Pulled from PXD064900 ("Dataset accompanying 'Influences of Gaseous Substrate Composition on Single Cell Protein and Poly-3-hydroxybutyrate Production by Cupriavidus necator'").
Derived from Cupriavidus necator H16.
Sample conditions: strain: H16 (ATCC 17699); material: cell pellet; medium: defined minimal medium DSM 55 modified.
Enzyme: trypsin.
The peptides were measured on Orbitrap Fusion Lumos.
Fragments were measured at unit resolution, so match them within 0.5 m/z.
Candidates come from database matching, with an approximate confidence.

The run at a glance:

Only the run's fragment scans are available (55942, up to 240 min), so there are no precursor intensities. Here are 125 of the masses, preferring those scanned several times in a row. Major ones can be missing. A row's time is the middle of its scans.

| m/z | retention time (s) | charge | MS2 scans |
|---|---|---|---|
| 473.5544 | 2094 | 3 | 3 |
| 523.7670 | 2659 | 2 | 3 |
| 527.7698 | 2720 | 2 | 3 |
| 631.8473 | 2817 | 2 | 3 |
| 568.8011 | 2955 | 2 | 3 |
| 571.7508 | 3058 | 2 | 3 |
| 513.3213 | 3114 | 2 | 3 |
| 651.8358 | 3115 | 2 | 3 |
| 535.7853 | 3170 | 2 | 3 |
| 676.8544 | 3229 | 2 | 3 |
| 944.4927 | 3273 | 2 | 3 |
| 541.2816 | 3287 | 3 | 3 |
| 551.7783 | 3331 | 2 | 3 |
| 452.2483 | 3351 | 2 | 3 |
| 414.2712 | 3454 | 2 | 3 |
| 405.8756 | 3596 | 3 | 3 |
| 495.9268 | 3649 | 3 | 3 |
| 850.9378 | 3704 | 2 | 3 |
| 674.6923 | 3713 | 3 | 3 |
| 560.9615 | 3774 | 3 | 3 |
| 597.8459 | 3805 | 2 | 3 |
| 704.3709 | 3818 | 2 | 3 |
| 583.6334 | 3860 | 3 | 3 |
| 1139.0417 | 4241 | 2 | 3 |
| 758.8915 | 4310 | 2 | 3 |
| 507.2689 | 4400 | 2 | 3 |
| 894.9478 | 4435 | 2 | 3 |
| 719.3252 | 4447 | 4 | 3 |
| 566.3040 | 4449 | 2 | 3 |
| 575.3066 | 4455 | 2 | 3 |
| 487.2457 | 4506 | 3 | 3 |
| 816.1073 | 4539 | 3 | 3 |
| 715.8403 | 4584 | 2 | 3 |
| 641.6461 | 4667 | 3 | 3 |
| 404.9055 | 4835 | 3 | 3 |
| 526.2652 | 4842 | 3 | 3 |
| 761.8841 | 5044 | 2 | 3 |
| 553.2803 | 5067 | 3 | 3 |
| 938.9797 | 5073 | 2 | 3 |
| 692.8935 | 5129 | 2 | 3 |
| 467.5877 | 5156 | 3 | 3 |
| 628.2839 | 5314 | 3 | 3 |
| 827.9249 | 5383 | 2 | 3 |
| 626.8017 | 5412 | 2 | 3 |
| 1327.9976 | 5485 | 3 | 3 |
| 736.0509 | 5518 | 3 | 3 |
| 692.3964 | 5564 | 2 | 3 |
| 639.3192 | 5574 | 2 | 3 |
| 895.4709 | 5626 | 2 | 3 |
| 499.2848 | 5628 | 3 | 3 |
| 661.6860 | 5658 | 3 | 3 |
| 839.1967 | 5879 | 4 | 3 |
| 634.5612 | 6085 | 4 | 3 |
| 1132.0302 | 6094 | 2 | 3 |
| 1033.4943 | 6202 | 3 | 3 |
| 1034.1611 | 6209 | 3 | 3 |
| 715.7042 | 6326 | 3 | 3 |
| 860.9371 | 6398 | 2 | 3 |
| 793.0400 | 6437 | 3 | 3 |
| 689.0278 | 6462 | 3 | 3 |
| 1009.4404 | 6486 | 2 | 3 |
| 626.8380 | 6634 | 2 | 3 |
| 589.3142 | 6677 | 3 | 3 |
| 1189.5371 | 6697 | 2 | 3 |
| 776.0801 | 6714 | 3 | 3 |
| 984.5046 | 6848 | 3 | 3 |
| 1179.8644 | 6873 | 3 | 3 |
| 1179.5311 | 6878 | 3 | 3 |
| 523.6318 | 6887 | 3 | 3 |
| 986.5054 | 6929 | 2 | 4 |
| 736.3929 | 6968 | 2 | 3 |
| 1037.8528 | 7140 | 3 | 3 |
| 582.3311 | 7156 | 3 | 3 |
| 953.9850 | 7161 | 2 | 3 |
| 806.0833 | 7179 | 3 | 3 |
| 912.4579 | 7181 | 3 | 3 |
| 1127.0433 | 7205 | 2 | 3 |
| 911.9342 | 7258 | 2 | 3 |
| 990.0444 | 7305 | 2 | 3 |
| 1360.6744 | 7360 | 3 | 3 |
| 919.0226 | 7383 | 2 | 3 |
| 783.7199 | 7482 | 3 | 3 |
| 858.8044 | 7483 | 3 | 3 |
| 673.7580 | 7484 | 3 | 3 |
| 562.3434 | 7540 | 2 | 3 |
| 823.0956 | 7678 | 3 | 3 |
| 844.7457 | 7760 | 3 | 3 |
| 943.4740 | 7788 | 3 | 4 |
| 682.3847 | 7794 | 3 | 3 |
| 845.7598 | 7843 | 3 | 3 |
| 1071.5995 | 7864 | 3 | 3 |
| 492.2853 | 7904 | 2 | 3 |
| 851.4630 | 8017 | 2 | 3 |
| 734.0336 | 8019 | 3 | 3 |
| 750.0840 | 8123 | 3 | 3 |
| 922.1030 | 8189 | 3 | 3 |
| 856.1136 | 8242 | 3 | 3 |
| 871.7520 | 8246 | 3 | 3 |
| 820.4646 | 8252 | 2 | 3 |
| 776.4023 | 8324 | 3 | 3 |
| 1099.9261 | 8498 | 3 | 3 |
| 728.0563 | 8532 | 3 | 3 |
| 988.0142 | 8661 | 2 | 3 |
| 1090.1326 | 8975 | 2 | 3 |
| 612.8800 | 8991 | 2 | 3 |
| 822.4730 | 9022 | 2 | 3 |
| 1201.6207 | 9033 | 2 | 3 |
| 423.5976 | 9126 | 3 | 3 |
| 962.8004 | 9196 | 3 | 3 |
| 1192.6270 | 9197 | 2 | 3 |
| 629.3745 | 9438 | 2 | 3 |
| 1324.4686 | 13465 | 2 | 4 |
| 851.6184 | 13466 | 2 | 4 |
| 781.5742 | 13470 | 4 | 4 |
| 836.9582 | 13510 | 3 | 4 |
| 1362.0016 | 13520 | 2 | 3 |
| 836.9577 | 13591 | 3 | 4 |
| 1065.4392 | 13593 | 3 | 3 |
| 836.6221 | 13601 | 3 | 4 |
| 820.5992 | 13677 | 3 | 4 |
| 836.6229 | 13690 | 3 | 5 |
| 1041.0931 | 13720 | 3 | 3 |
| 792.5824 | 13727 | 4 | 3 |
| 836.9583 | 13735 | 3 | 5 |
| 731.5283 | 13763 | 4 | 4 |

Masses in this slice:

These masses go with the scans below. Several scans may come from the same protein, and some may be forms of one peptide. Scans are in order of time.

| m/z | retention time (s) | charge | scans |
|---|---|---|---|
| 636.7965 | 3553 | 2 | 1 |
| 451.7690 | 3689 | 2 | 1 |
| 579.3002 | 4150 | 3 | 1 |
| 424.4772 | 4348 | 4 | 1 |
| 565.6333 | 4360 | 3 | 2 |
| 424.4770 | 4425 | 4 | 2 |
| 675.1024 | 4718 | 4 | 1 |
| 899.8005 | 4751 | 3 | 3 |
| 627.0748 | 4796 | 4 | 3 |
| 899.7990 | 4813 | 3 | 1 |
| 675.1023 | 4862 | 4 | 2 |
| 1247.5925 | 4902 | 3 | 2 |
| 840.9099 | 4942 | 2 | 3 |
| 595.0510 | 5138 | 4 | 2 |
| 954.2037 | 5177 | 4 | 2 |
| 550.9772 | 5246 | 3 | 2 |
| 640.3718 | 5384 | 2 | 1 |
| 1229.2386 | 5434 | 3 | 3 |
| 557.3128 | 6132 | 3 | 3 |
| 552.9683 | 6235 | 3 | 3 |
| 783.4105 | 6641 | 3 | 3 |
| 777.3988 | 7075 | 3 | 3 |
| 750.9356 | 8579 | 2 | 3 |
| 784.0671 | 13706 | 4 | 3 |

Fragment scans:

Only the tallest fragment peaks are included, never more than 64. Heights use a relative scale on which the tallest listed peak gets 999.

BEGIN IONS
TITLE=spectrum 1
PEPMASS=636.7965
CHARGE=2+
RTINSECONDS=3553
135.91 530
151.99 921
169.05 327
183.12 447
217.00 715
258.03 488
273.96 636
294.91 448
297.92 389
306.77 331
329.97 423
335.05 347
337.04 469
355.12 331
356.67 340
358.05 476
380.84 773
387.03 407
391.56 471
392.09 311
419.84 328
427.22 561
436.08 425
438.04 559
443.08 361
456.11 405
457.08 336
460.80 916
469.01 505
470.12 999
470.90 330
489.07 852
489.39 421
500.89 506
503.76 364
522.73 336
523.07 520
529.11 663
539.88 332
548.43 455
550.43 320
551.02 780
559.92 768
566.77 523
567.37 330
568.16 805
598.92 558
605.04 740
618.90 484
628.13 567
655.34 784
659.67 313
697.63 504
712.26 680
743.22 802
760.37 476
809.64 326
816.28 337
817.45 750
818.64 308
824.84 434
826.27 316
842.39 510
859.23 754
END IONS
What it could be:
1) [-17.0265]-QADGTYALDHAK, good
Source protein: Ribonucleoside-diphosphate reductase (nrdA, Q0K6R1)
Peak labels: Imm-Y at 135.91; b(2) at 183.12; b(4) or y(3) at 355.12; b(5) at 456.11; y(4) at 470.12; parent-H2O++ at 628.13; y(7) at 817.45; y(7) isotope at 818.64

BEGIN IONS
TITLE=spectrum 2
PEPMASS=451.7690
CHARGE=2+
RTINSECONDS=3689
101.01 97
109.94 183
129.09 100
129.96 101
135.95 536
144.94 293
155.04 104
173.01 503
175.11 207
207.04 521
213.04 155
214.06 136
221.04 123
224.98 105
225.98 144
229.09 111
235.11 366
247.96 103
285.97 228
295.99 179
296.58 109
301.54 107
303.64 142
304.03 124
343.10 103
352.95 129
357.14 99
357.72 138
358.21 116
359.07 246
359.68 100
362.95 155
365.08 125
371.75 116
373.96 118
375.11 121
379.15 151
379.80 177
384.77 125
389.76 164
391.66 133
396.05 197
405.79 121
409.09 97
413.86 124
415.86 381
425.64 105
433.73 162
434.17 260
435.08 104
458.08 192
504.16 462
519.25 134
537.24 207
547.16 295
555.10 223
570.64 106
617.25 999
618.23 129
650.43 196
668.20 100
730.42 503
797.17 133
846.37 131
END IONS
What it could be:
1) TAILETVR, fair
2) TAIKDAGVK, speculative
Peak labels (first sequence): a(2) at 144.94; b(2)-H2O at 155.04; b(2) at 173.01; y(1) at 175.11; b(3) at 285.97; y(3) at 375.11; y(4) at 504.16; y(5) at 617.25; y(5) isotope at 618.23; y(6) at 730.42

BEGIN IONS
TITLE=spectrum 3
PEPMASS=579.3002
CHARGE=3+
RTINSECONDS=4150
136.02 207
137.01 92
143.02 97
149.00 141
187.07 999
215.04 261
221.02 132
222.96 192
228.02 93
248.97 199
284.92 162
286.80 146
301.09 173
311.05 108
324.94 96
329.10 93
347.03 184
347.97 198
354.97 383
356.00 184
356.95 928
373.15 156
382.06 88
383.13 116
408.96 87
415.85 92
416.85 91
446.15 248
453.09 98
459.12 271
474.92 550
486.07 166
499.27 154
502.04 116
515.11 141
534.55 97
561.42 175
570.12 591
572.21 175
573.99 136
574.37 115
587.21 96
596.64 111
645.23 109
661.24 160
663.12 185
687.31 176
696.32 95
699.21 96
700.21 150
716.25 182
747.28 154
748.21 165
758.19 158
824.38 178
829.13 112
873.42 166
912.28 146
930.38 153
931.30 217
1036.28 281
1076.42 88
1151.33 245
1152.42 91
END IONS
What it could be:
1) TLIEKDPDYSQVTAR, firm
Source protein: Ribonucleoside-diphosphate reductase (nrdA, Q0K6R1)
Peak labels: Imm-Y at 136.02; a(2) at 187.07; b(2) at 215.04; y(2)-H2O at 228.02; y(3)-H2O at 329.10; y(3) at 347.03; y(4) at 446.15; y(5) at 574.37; y(6) at 661.24; b(6) at 700.21; y(7) at 824.38; b(8) at 912.28; y(9) at 1036.28; y(10) at 1151.33; y(10) isotope at 1152.42

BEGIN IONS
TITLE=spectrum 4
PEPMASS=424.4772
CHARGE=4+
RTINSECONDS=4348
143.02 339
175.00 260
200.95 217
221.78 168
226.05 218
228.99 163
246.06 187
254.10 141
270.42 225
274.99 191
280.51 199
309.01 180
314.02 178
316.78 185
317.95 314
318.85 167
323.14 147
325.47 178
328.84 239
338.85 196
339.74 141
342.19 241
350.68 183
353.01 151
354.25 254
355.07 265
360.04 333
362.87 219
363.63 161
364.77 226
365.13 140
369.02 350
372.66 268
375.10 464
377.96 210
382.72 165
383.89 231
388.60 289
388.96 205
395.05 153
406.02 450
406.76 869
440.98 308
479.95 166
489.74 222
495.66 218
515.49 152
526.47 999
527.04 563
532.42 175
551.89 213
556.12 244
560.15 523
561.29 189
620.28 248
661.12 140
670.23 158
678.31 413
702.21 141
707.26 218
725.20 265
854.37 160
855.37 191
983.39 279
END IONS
What it could be:
1) VQEQVKEFFGKEAR, firm
Source protein: Chaperone protein DnaK (dnaK, Q0K757)
Peak labels: y(1) at 175.00; y(2)-NH3 at 228.99; y(2) at 246.06; y(6)++ at 354.25; y(3) at 375.10; b(11)+++ at 440.98; y(9)++ or a(5) at 556.12; y(5) at 560.15; y(5) isotope at 561.29; y(11)++ at 670.23; y(6) at 707.26; b(12)++ or y(12)-H2O++ at 725.20; y(7) at 854.37; y(8) at 983.39

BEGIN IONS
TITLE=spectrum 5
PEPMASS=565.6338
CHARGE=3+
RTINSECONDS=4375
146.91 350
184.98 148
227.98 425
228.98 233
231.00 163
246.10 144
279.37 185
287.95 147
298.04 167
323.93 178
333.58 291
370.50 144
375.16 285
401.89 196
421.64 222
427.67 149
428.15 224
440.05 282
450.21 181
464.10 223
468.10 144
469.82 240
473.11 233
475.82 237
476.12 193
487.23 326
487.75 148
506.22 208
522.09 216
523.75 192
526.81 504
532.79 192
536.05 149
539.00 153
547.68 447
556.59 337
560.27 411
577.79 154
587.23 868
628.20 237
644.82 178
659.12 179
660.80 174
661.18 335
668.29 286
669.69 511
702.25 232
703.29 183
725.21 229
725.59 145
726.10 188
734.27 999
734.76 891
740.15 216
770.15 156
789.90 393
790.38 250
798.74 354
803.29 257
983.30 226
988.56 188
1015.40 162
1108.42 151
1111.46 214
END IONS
The same neutral mass as scan 4, at another charge and at about the same time. Shared peaks include that scan's y(2), y(3), y(5) and y(8).
What it could be:
1) VQEQVKEFFGKEAR, firm
Source protein: Chaperone protein DnaK (dnaK, Q0K757)
Peak labels: b(2) at 227.98; y(2) at 246.10; y(3) at 375.16; b(7)++ at 421.64; y(7)++ at 428.15; b(4)-NH3 at 468.10; y(13)+++ at 532.79; y(9)++ at 556.59; y(5) at 560.27; b(11)++ at 661.18; y(11)++ at 669.69; b(12)++ or y(12)-H2O++ at 725.21; y(12)++ at 734.27; y(13)++ at 798.74; y(8) at 983.30; b(8) at 988.56; y(9) at 1111.46

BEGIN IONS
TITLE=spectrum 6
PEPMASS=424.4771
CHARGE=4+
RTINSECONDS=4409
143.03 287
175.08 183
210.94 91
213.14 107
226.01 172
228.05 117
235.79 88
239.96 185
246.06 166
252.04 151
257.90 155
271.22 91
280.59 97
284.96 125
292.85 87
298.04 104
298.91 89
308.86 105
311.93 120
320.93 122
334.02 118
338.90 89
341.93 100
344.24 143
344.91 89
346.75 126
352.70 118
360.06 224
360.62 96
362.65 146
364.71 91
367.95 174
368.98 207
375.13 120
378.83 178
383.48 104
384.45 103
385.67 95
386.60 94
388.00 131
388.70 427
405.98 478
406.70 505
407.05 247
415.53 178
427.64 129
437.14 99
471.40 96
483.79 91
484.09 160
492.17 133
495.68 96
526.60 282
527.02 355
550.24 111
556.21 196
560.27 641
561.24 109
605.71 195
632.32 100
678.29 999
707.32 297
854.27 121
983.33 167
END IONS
The same neutral mass as scan 5, in a different charge state. Shared peaks include that scan's b(2), y(2), y(3) and y(5).
What it could be:
1) VQEQVKEFFGKEAR, firm
Source protein: Chaperone protein DnaK (dnaK, Q0K757)
Peak labels: y(1) at 175.08; b(2) at 228.05; y(2) at 246.06; y(5)++ at 280.59; y(3) at 375.13; y(7)++ at 427.64; y(8)++ at 492.17; y(9)++ or a(5) at 556.21; y(5) at 560.27; y(5) isotope at 561.24; y(10)++ at 605.71; y(6) at 707.32

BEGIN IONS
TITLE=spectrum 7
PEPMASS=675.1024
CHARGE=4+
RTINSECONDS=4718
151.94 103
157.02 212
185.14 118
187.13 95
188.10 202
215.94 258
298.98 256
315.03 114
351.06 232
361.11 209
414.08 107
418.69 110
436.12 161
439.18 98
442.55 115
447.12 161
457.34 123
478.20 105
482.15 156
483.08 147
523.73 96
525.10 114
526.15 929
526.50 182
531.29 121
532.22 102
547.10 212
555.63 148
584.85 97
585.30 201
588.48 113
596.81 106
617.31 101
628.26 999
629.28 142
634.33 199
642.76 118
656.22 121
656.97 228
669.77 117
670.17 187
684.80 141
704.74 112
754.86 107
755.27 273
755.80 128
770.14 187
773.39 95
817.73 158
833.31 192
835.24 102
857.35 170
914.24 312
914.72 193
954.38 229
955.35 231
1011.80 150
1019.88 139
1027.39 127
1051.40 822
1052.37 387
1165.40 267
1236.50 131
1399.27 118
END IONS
What it could be:
1) NTTIPTKHAQVFSTADDNQPAVTIK, firm
Source protein: Chaperone protein DnaK (dnaK, Q0K757)
Peak labels: a(2) at 188.10; b(2) at 215.94; b(3)-H2O at 298.98; y(3) at 361.11; b(8)++ or b(12)+++ at 447.12; y(5) at 531.29; y(6) or b(6) at 628.26; b(12)++ at 669.77; b(14)-H2O++ at 754.86; b(16)++ at 857.35; b(17)++ at 914.24

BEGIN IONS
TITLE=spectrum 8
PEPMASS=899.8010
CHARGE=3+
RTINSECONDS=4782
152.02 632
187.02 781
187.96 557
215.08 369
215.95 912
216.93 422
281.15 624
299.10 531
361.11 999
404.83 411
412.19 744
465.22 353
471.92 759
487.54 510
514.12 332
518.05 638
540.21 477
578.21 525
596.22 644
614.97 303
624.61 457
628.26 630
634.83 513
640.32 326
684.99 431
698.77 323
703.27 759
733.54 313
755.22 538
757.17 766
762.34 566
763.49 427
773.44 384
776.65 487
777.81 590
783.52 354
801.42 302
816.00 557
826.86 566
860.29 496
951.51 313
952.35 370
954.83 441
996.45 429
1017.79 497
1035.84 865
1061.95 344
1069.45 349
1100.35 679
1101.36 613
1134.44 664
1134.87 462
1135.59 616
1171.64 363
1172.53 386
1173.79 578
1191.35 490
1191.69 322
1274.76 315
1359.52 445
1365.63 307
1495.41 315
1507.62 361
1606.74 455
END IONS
What it could be:
1) NTTIPTKHAQVFSTADDNQPAVTIK, good
Source protein: Chaperone protein DnaK (dnaK, Q0K757)
Peak labels: b(2) at 215.95; y(3) at 361.11; b(11)++ at 596.22; y(6) or b(6) at 628.26; b(19)++ or y(19)++ at 1035.84; y(10) at 1100.35; y(21)++ at 1134.44; y(22)++ at 1191.35; y(13) at 1359.52

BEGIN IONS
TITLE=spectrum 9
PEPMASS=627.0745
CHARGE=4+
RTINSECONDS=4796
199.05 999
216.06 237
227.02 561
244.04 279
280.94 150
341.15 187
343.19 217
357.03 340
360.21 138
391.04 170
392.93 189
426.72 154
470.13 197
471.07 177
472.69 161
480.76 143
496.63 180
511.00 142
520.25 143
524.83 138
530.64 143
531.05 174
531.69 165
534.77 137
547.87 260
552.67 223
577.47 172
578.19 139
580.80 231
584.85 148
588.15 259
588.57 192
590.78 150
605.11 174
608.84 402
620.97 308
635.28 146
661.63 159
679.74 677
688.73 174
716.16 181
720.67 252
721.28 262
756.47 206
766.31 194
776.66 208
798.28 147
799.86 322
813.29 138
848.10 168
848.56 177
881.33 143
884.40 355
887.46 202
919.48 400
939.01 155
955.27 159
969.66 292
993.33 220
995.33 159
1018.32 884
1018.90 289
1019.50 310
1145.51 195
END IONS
What it could be:
1) IINEPTAAALAFGM[+15.9949]DKNEKGDRK, firm
Source protein: Chaperone protein DnaK (dnaK, Q0K757)
Peak labels: a(2) at 199.05; b(2) at 227.02; b(3) at 341.15; b(4) at 470.13; b(13)++ at 635.28; y(19)+++ at 679.74; y(12)++ or b(7)-H2O at 721.28; y(13)++ at 756.47; b(15)++ at 766.31; y(22)+++ at 798.28; y(14)++ at 813.29; y(15)++ at 848.56; b(9) at 881.33; y(16)++ at 884.40; b(17)++ at 887.46; y(17)++ at 919.48; y(19)++ at 1018.32

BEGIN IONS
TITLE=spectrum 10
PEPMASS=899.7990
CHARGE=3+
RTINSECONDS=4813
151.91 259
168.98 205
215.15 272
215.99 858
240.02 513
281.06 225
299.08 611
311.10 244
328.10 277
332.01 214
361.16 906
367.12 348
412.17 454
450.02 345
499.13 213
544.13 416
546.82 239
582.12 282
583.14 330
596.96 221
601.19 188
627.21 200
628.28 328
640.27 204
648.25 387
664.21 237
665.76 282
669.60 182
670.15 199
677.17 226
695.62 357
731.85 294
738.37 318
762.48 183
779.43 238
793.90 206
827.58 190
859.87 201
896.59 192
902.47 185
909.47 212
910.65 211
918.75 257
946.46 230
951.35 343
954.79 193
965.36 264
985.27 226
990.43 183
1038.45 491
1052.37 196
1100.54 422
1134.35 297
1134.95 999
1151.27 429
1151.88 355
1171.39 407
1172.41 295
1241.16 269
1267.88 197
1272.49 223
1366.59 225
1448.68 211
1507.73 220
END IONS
The same neutral mass as scan 7, at another charge, but 2 min later. Shared peaks include scan 7's b(2), b(12)++ and y(3).
What it could be:
1) NTTIPTKHAQVFSTADDNQPAVTIK, good
Source protein: Chaperone protein DnaK (dnaK, Q0K757)
Peak labels: b(2) at 215.99; b(3)-H2O at 299.08; y(3) at 361.16; b(4)-H2O at 412.17; b(10)++ at 546.82; y(6) or b(6) at 628.28; y(18)+++ or b(18)+++ at 648.25; b(12)++ at 670.15; b(7)-H2O or y(7)-H2O at 738.37; b(9)-H2O at 946.46; y(10) at 1100.54; y(21)++ at 1134.95; y(11) at 1171.39; y(11) isotope at 1172.41; y(12) at 1272.49

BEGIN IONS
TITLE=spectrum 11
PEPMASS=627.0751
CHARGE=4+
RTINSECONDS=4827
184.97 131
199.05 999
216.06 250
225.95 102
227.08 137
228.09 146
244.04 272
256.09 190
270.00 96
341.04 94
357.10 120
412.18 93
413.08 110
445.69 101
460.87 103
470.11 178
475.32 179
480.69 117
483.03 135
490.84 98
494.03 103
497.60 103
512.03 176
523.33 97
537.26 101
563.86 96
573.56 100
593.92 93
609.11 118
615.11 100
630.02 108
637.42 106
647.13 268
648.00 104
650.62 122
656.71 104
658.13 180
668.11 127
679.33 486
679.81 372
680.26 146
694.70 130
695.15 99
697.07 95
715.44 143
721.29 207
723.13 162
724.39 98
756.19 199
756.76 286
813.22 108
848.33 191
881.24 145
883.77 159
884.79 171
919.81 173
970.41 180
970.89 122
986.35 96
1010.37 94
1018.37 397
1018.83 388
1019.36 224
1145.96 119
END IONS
The same precursor as scan 9. The peaks in common include that scan's b(3), b(4), y(13)++, y(14)++, y(15)++, y(17)++, y(19)++ and y(19)+++.
What it could be:
1) IINEPTAAALAFGM[+15.9949]DKNEKGDRK, firm
Source protein: Chaperone protein DnaK (dnaK, Q0K757)
Peak labels: a(2) at 199.05; b(2) at 227.08; b(3) at 341.04; b(4) at 470.11; y(4) at 475.32; y(18)+++ or y(11)++ at 647.13; y(19)+++ at 679.33; b(7)-H2O or y(12)++ at 721.29; y(13)++ at 756.76; y(14)++ at 813.22; y(15)++ at 848.33; y(17)++ at 919.81; y(19)++ at 1018.37

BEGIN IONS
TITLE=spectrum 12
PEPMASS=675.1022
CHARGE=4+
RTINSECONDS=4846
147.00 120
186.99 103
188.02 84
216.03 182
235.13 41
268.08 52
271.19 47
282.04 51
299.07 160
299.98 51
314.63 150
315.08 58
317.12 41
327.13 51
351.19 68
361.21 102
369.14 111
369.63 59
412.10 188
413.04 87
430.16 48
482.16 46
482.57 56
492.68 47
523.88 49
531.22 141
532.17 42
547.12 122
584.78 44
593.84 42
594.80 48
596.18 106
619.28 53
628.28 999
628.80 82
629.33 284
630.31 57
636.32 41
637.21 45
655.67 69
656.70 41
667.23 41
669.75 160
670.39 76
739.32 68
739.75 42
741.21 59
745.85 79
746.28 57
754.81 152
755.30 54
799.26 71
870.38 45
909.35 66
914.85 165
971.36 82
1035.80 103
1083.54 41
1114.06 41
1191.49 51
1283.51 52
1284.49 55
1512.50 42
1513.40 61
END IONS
The same precursor as scan 7, but 2 min later. Shared peaks include that scan's b(2), b(12)++, y(3) and y(5).
What it could be:
1) NTTIPTKHAQVFSTADDNQPAVTIK, firm
Source protein: Chaperone protein DnaK (dnaK, Q0K757)
Peak labels: y(1) at 147.00; b(2) at 216.03; b(3)-H2O at 299.07; y(6)++ or b(6)++ at 314.63; b(3) at 317.12; y(3) at 361.21; b(4)-H2O at 412.10; b(4) at 430.16; y(5) at 531.22; y(5) isotope at 532.17; b(10)++ at 547.12; b(11)++ at 596.18; y(6) or b(6) at 628.28; b(12)++ at 669.75; b(14)-H2O++ at 754.81; y(8) at 870.38; b(17)++ at 914.85; y(18)++ or b(18)++ at 971.36; y(19)++ or b(19)++ at 1035.80; y(10)-NH3 at 1083.54

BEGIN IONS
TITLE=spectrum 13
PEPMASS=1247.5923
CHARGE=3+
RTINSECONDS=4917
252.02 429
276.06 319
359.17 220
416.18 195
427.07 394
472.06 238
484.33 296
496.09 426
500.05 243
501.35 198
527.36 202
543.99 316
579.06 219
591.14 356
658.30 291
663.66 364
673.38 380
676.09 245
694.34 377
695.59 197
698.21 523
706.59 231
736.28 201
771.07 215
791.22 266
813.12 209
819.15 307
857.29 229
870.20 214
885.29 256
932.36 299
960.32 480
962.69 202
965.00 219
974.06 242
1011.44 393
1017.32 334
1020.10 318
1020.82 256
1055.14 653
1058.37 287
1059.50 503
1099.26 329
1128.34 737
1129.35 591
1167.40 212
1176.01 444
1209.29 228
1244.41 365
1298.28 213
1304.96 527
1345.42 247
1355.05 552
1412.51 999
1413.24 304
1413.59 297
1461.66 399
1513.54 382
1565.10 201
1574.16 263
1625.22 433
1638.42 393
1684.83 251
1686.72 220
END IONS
What it could be:
1) M[+15.9949]QTAQNEITTGGAAAGIAPTAQQTPANAANTNYPDHK, good
Source protein: Ribonucleoside-diphosphate reductase (nrdA, Q0K6R1)
Peak labels: b(2) at 276.06; y(4) at 496.09; y(12)++ at 658.30; a(7) at 791.22; b(7) at 819.15; y(7)-NH3 at 857.29; y(16)++ at 885.29; b(8) at 932.36; y(19)++ at 1020.10; y(20)++ at 1055.14; y(9) at 1059.50; y(23)-NH3++ or y(23)-H2O++ at 1167.40; y(23)++ at 1176.01; y(11) at 1244.41; y(28)++ at 1355.05; y(13) at 1412.51; y(30)++ at 1461.66; y(14) at 1513.54; y(32)-H2O++ at 1574.16

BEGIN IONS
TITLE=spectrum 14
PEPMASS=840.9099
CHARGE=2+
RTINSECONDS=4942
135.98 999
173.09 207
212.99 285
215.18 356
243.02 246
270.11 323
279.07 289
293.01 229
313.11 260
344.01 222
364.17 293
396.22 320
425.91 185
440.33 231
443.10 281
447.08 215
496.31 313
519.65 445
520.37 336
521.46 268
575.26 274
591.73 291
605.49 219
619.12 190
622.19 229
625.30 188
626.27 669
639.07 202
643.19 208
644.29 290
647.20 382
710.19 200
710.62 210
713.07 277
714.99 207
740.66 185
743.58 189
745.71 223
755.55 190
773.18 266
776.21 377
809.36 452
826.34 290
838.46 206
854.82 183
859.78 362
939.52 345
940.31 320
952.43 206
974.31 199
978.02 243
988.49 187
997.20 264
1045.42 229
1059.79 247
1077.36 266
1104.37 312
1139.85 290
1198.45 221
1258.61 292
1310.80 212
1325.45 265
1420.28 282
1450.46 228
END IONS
What it could be:
1) EILGTEVTQAEM[+15.9949]STR, firm
Source protein: Ribonucleoside-diphosphate reductase (nrdA, Q0K6R1)
Peak labels: a(2) at 215.18; b(2) at 243.02; b(5)-H2O at 496.31; y(9)++ at 519.65; y(5)-NH3 at 622.19; b(6)-H2O at 625.30; y(5) at 639.07; b(6) at 643.19; y(6) at 710.19; y(14)++ at 776.21; y(7) at 838.46; y(8) at 939.52; y(12) at 1325.45

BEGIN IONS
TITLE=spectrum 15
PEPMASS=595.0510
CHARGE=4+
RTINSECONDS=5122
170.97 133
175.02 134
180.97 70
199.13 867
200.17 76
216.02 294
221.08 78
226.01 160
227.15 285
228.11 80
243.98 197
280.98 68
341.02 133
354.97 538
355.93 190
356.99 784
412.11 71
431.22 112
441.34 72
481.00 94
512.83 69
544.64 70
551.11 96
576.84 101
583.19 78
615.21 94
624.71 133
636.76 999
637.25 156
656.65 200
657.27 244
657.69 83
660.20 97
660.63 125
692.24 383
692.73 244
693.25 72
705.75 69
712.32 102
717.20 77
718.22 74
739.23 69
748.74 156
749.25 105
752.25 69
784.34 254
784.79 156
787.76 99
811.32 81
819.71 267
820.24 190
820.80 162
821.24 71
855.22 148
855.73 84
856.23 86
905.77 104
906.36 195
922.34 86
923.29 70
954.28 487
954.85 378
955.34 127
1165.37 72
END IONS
Against scan 9, this peptide measures about 128.09 Da lighter. Shared peaks include that scan's b(2) and b(3). Moved by the same mass, divided by the ion's charge: scan 9's y(13)++ to 692.24 (y(12)++ here), y(15)++ to 784.34 (y(14)++ here), y(17)++ to 855.22 (y(16)++ here), y(19)++ to 954.28 (y(18)++ here), y(19)+++ to 636.76 (y(18)+++ here).
What it could be:
1) IINEPTAAALAFGM[+15.9949]DKNEKGDR, firm
Source protein: Chaperone protein DnaK (dnaK, Q0K757)
Peak labels: y(1) at 175.02; a(2) at 199.13; b(2) at 227.15; b(3) at 341.02; b(9)++ at 441.34; y(10)++ at 583.19; y(18)+++ at 636.76; y(11)++ at 657.27; y(12)++ at 692.24; b(7) at 739.23; y(13)++ at 748.74; y(14)++ at 784.34; y(15)++ at 819.71; y(16)++ at 855.22; y(17)++ at 906.36; y(18)++ at 954.28; y(10) at 1165.37

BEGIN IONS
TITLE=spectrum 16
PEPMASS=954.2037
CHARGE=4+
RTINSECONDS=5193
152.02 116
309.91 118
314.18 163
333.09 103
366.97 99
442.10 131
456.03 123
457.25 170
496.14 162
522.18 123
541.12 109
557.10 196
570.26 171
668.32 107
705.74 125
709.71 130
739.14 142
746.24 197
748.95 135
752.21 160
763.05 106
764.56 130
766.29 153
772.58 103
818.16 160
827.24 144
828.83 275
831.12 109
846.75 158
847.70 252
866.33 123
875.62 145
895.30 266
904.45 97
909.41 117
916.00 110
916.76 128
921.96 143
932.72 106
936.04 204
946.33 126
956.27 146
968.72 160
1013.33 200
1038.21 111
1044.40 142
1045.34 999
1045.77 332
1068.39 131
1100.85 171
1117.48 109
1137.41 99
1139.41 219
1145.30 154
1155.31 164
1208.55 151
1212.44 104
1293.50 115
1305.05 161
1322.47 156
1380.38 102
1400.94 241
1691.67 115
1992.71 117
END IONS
What it could be:
1) AGEGATAGAAAGAGAAGGQQAQPQDDNVVDAEFKEVNDKK, good
Source protein: Chaperone protein DnaK (dnaK, Q0K757)
Peak labels: b(10)-H2O at 739.14; y(15)++ at 875.62; y(16)++ at 932.72; b(13) at 956.27; b(14) at 1013.33; y(18)++ at 1045.34; b(16)-H2O at 1137.41; y(20)++ at 1145.30; b(16) at 1155.31; b(17) at 1212.44; y(11) at 1322.47; y(26)++ at 1400.94; y(17) at 1992.71

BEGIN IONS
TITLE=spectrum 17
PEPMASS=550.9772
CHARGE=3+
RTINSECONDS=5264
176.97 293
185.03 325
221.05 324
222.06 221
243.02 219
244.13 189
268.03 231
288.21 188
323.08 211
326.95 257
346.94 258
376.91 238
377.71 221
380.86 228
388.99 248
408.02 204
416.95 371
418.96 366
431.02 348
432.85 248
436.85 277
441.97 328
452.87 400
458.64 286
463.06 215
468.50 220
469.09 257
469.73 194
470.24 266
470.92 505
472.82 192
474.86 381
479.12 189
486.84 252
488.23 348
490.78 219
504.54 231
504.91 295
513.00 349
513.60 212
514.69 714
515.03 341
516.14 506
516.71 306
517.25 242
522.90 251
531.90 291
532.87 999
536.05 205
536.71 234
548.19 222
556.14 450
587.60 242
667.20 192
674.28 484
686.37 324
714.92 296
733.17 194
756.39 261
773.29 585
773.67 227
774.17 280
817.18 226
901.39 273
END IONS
What it could be:
1) DQKLAPPQVSAEVLR, good
Source protein: Chaperone protein DnaK (dnaK, Q0K757)
Peak labels: b(4)++ at 243.02; y(2) at 288.21; y(4) at 516.14; b(10)++ at 532.87; y(10)++ at 548.19; b(5) at 556.14; y(6) at 674.28; y(7) at 773.29; y(8) at 901.39

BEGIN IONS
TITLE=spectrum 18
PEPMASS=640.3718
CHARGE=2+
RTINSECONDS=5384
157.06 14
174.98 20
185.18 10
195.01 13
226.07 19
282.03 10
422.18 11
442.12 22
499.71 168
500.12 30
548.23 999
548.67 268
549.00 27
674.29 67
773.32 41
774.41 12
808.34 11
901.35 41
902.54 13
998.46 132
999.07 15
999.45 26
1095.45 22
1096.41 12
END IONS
Against scan 17, this peptide measures about 371.18 Da lighter. Shared peaks include that scan's y(6), y(7), y(8) and y(10)++.
What it could be:
1) LAPPQVSAEVLR, firm
Source protein: Chaperone protein DnaK (dnaK, Q0K757)
Peak labels: y(1) at 174.98; b(3) at 282.03; y(8)-H2O++ at 442.12; y(9)++ at 499.71; y(10)++ at 548.23; y(6) at 674.29; y(7) at 773.32; y(7) isotope at 774.41; y(8) at 901.35; y(8) isotope at 902.54; y(9) at 998.46; y(10) at 1095.45; y(10) isotope at 1096.41

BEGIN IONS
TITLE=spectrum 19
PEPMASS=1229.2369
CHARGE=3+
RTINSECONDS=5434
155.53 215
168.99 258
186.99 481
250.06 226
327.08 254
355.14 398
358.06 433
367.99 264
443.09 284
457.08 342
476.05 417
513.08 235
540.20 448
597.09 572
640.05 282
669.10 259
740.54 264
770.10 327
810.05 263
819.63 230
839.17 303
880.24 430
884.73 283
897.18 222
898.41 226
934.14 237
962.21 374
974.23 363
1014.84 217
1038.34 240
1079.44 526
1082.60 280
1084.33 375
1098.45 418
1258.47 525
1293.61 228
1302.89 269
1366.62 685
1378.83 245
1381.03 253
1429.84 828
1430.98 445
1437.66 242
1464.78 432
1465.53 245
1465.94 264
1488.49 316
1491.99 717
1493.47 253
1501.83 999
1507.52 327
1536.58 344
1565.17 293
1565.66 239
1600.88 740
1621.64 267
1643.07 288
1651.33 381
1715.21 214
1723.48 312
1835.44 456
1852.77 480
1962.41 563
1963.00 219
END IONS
What it could be:
1) AGEGATAGAAAGAGAAGGQQAQPQDDNVVDAEFKEVNDK, tentative
Source protein: Chaperone protein DnaK (dnaK, Q0K757), if the peptide is right
Peak labels: b(7)-H2O or y(9)++ at 540.20; y(9) at 1079.44; b(15) at 1084.33; y(11) at 1293.61; y(28)++ at 1429.84; y(29)++ at 1465.53; y(31)++ at 1536.58; y(32)++ at 1565.17; y(14) at 1621.64; y(36)++ at 1715.21

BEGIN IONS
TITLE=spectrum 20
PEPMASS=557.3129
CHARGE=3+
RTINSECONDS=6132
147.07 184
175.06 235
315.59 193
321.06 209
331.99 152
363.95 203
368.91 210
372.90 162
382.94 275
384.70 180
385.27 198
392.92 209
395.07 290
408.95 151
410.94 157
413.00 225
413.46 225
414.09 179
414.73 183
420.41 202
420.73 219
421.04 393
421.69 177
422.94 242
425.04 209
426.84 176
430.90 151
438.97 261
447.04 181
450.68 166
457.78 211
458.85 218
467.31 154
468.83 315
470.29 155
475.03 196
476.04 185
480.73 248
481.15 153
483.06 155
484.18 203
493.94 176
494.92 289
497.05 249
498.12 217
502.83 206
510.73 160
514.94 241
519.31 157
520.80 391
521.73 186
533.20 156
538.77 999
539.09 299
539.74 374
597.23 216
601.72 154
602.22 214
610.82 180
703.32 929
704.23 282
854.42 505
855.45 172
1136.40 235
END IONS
What it could be:
1) VREIVEQLTDNVVR, firm
Source protein: Ribonucleoside-diphosphate reductase (nrdA, Q0K6R1)
Peak labels: y(1) at 175.06; b(6)++ at 363.95; b(3) at 385.27; y(7)++ at 408.95; a(4) or y(4)-NH3 at 470.29; b(8)++ at 484.18; b(5) at 597.23; y(5) at 602.22; y(6) at 703.32; y(6) isotope at 704.23; b(7) at 854.42; b(7) isotope at 855.45

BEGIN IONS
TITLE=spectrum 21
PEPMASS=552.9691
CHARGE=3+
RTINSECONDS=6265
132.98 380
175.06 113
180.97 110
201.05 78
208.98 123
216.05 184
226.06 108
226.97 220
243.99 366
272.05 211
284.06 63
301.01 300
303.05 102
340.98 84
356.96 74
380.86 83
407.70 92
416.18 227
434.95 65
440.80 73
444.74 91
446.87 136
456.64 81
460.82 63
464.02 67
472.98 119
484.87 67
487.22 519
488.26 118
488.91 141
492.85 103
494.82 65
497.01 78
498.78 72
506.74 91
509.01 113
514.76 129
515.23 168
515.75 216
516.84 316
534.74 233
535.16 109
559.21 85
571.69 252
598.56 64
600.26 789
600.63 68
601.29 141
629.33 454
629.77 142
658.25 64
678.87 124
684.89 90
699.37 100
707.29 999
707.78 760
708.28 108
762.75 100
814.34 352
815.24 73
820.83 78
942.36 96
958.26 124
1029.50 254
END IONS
What it could be:
1) DQGVDLSKDVLALQR, firm
Source protein: Chaperone protein DnaK (dnaK, Q0K757)
Peak labels: y(1) at 175.06; a(2) at 216.05; b(2)-H2O at 226.06; b(2)-NH3 at 226.97; b(2) at 243.99; b(3)-NH3 at 284.06; b(3) at 301.01; y(2) at 303.05; y(7)++ at 407.70; y(3) at 416.18; y(4) at 487.22; y(4) isotope at 488.26; b(5)-H2O at 497.01; y(9)++ at 515.75; y(10)++ at 571.69; y(5) at 600.26; y(11)++ at 629.33; y(12)++ at 678.87; y(6) at 699.37; y(13)++ at 707.29; y(7) at 814.34; y(7) isotope at 815.24; y(8) at 942.36; b(9) at 958.26; y(9) at 1029.50

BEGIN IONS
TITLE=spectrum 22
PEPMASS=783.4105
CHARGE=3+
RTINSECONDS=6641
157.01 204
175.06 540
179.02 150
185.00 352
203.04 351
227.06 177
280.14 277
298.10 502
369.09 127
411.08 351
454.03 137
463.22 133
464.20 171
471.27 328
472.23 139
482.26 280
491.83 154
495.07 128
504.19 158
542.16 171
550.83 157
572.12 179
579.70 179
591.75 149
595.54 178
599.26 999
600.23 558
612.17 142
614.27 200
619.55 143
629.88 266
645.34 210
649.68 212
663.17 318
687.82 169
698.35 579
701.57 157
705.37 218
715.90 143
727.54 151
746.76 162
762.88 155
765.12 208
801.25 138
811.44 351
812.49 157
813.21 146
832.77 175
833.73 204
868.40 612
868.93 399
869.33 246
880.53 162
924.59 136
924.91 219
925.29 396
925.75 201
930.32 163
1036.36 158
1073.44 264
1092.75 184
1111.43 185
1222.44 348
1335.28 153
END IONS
What it could be:
1) TTPSIIAYM[+15.9949]EDGEILVGAPAKR, firm
Source protein: Chaperone protein DnaK (dnaK, Q0K757)
Peak labels: y(1)-H2O at 157.01; y(1) at 175.06; b(2)-H2O at 185.00; b(2) at 203.04; b(4)-H2O at 369.09; y(4) at 471.27; b(5)-H2O at 482.26; y(5) at 542.16; y(6) at 599.26; y(7) at 698.35; y(8) at 811.44; y(8) isotope at 812.49; y(15)++ at 832.77; y(16)++ at 868.40; y(9) at 924.59; y(17)++ at 925.29; y(20)++ at 1073.44

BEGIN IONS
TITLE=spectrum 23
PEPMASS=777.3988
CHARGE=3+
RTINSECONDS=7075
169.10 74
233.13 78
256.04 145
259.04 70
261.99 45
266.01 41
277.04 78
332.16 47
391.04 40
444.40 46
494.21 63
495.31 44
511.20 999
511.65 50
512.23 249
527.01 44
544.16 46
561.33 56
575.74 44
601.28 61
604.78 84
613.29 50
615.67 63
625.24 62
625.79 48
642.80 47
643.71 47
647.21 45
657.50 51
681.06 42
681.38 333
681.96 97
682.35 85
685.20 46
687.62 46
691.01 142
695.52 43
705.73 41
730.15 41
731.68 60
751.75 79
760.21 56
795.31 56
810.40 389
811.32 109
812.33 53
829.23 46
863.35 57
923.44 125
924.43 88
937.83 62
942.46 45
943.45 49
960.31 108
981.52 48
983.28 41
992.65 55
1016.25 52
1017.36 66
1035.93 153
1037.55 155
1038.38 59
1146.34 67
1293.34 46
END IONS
What it could be:
1) EM[+15.9949]ASGNKLLGEFNLEGIPPAAR, good
Source protein: Chaperone protein DnaK (dnaK, Q0K757)
Peak labels: y(5)++ at 256.04; b(2)-H2O at 259.04; b(2) at 277.04; y(5)-NH3 at 494.21; y(5) at 511.20; b(12)++ at 647.21; y(12)++ at 657.50; y(7) at 681.38; y(8) at 810.40; y(8) isotope at 811.32; b(8)-H2O at 829.23; y(9) at 923.44; y(9) isotope at 924.43; b(9)-H2O at 942.46; b(9)-NH3 at 943.45; b(9) at 960.31; b(10) at 1017.36; y(10) at 1037.55; y(10) isotope at 1038.38; b(11) at 1146.34

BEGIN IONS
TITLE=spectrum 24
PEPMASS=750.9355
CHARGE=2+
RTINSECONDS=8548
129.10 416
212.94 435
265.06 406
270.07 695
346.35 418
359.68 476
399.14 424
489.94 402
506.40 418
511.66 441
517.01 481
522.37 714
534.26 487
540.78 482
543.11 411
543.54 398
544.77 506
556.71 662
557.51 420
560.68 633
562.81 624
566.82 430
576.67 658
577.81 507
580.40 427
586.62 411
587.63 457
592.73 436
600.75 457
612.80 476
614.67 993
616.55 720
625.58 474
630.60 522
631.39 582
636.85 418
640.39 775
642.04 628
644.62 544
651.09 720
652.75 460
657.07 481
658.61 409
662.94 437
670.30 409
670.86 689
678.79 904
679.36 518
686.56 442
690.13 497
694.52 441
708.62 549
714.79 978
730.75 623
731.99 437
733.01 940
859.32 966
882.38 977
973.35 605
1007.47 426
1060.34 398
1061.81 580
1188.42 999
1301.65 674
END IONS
What it could be:
1) AKLESLVEELITR, good
Source protein: Chaperone protein DnaK (dnaK, Q0K757)
Peak labels: y(5) at 631.39; y(7) at 859.32; y(10) at 1188.42; y(11) at 1301.65

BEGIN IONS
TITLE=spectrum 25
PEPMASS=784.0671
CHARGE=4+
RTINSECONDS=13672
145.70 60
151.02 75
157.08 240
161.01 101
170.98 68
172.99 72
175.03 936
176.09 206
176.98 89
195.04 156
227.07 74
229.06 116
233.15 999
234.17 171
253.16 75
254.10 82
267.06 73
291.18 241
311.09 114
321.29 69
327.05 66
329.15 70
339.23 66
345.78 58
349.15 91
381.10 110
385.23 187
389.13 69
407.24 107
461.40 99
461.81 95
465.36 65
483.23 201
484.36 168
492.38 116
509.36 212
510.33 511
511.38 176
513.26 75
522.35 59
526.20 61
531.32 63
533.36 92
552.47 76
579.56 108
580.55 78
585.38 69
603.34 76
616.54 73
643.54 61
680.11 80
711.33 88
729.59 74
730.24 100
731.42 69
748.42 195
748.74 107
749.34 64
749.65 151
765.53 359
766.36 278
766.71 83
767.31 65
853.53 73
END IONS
What it could be: none found

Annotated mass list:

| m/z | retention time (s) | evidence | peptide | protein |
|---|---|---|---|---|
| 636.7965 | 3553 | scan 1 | [-17.0265]-QADGTYALDHAK | nrdA |
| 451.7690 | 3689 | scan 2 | TAILETVR (uncertain) | - |
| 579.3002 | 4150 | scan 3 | TLIEKDPDYSQVTAR | nrdA |
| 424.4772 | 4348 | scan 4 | VQEQVKEFFGKEAR | dnaK |
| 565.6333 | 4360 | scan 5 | VQEQVKEFFGKEAR | dnaK |
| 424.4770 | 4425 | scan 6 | VQEQVKEFFGKEAR | dnaK |
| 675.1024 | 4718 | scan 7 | NTTIPTKHAQVFSTADDNQPAVTIK | dnaK |
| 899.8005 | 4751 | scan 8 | NTTIPTKHAQVFSTADDNQPAVTIK | dnaK |
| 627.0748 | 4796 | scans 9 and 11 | IINEPTAAALAFGM[+15.9949]DKNEKGDRK | dnaK |
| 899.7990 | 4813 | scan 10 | NTTIPTKHAQVFSTADDNQPAVTIK | dnaK |
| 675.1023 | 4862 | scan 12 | NTTIPTKHAQVFSTADDNQPAVTIK | dnaK |
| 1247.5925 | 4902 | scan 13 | M[+15.9949]QTAQNEITTGGAAAGIAPTAQQTPANAANTNYPDHK | nrdA |
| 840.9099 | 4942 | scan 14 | EILGTEVTQAEM[+15.9949]STR | nrdA |
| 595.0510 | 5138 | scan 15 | IINEPTAAALAFGM[+15.9949]DKNEKGDR | dnaK |
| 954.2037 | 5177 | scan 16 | AGEGATAGAAAGAGAAGGQQAQPQDDNVVDAEFKEVNDKK | dnaK |
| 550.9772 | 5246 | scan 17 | DQKLAPPQVSAEVLR | dnaK |
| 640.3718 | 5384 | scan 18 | LAPPQVSAEVLR | dnaK |
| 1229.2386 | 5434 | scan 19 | AGEGATAGAAAGAGAAGGQQAQPQDDNVVDAEFKEVNDK (uncertain) | dnaK, if the peptide is right |
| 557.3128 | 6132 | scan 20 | VREIVEQLTDNVVR | nrdA |
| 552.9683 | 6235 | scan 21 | DQGVDLSKDVLALQR | dnaK |
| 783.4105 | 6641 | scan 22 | TTPSIIAYM[+15.9949]EDGEILVGAPAKR | dnaK |
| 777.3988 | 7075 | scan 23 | EM[+15.9949]ASGNKLLGEFNLEGIPPAAR | dnaK |
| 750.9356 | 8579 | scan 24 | AKLESLVEELITR | dnaK |
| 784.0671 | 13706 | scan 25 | unknown | - |

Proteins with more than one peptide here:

- Scans 1, 3, 13, 14 and 20: 5 peptides of Ribonucleoside-diphosphate reductase (nrdA, Q0K6R1). These scans cover residues 1-37, 75-88, 217-231, 240-254 and 617-628 of its 977 residues.
- Scans 4, 5, 6, 7, 8, 9, 10, 11, 12, 15, 16, 17, 18, 21, 22, 23 and 24: 11 peptides of Chaperone protein DnaK (dnaK, Q0K757). These scans cover residues 35-56, 107-121, 168-190, 248-262, 304-316, 350-363, 416-440, 447-468 and 611-650 of its 650 residues. Scan 19 may belong here too.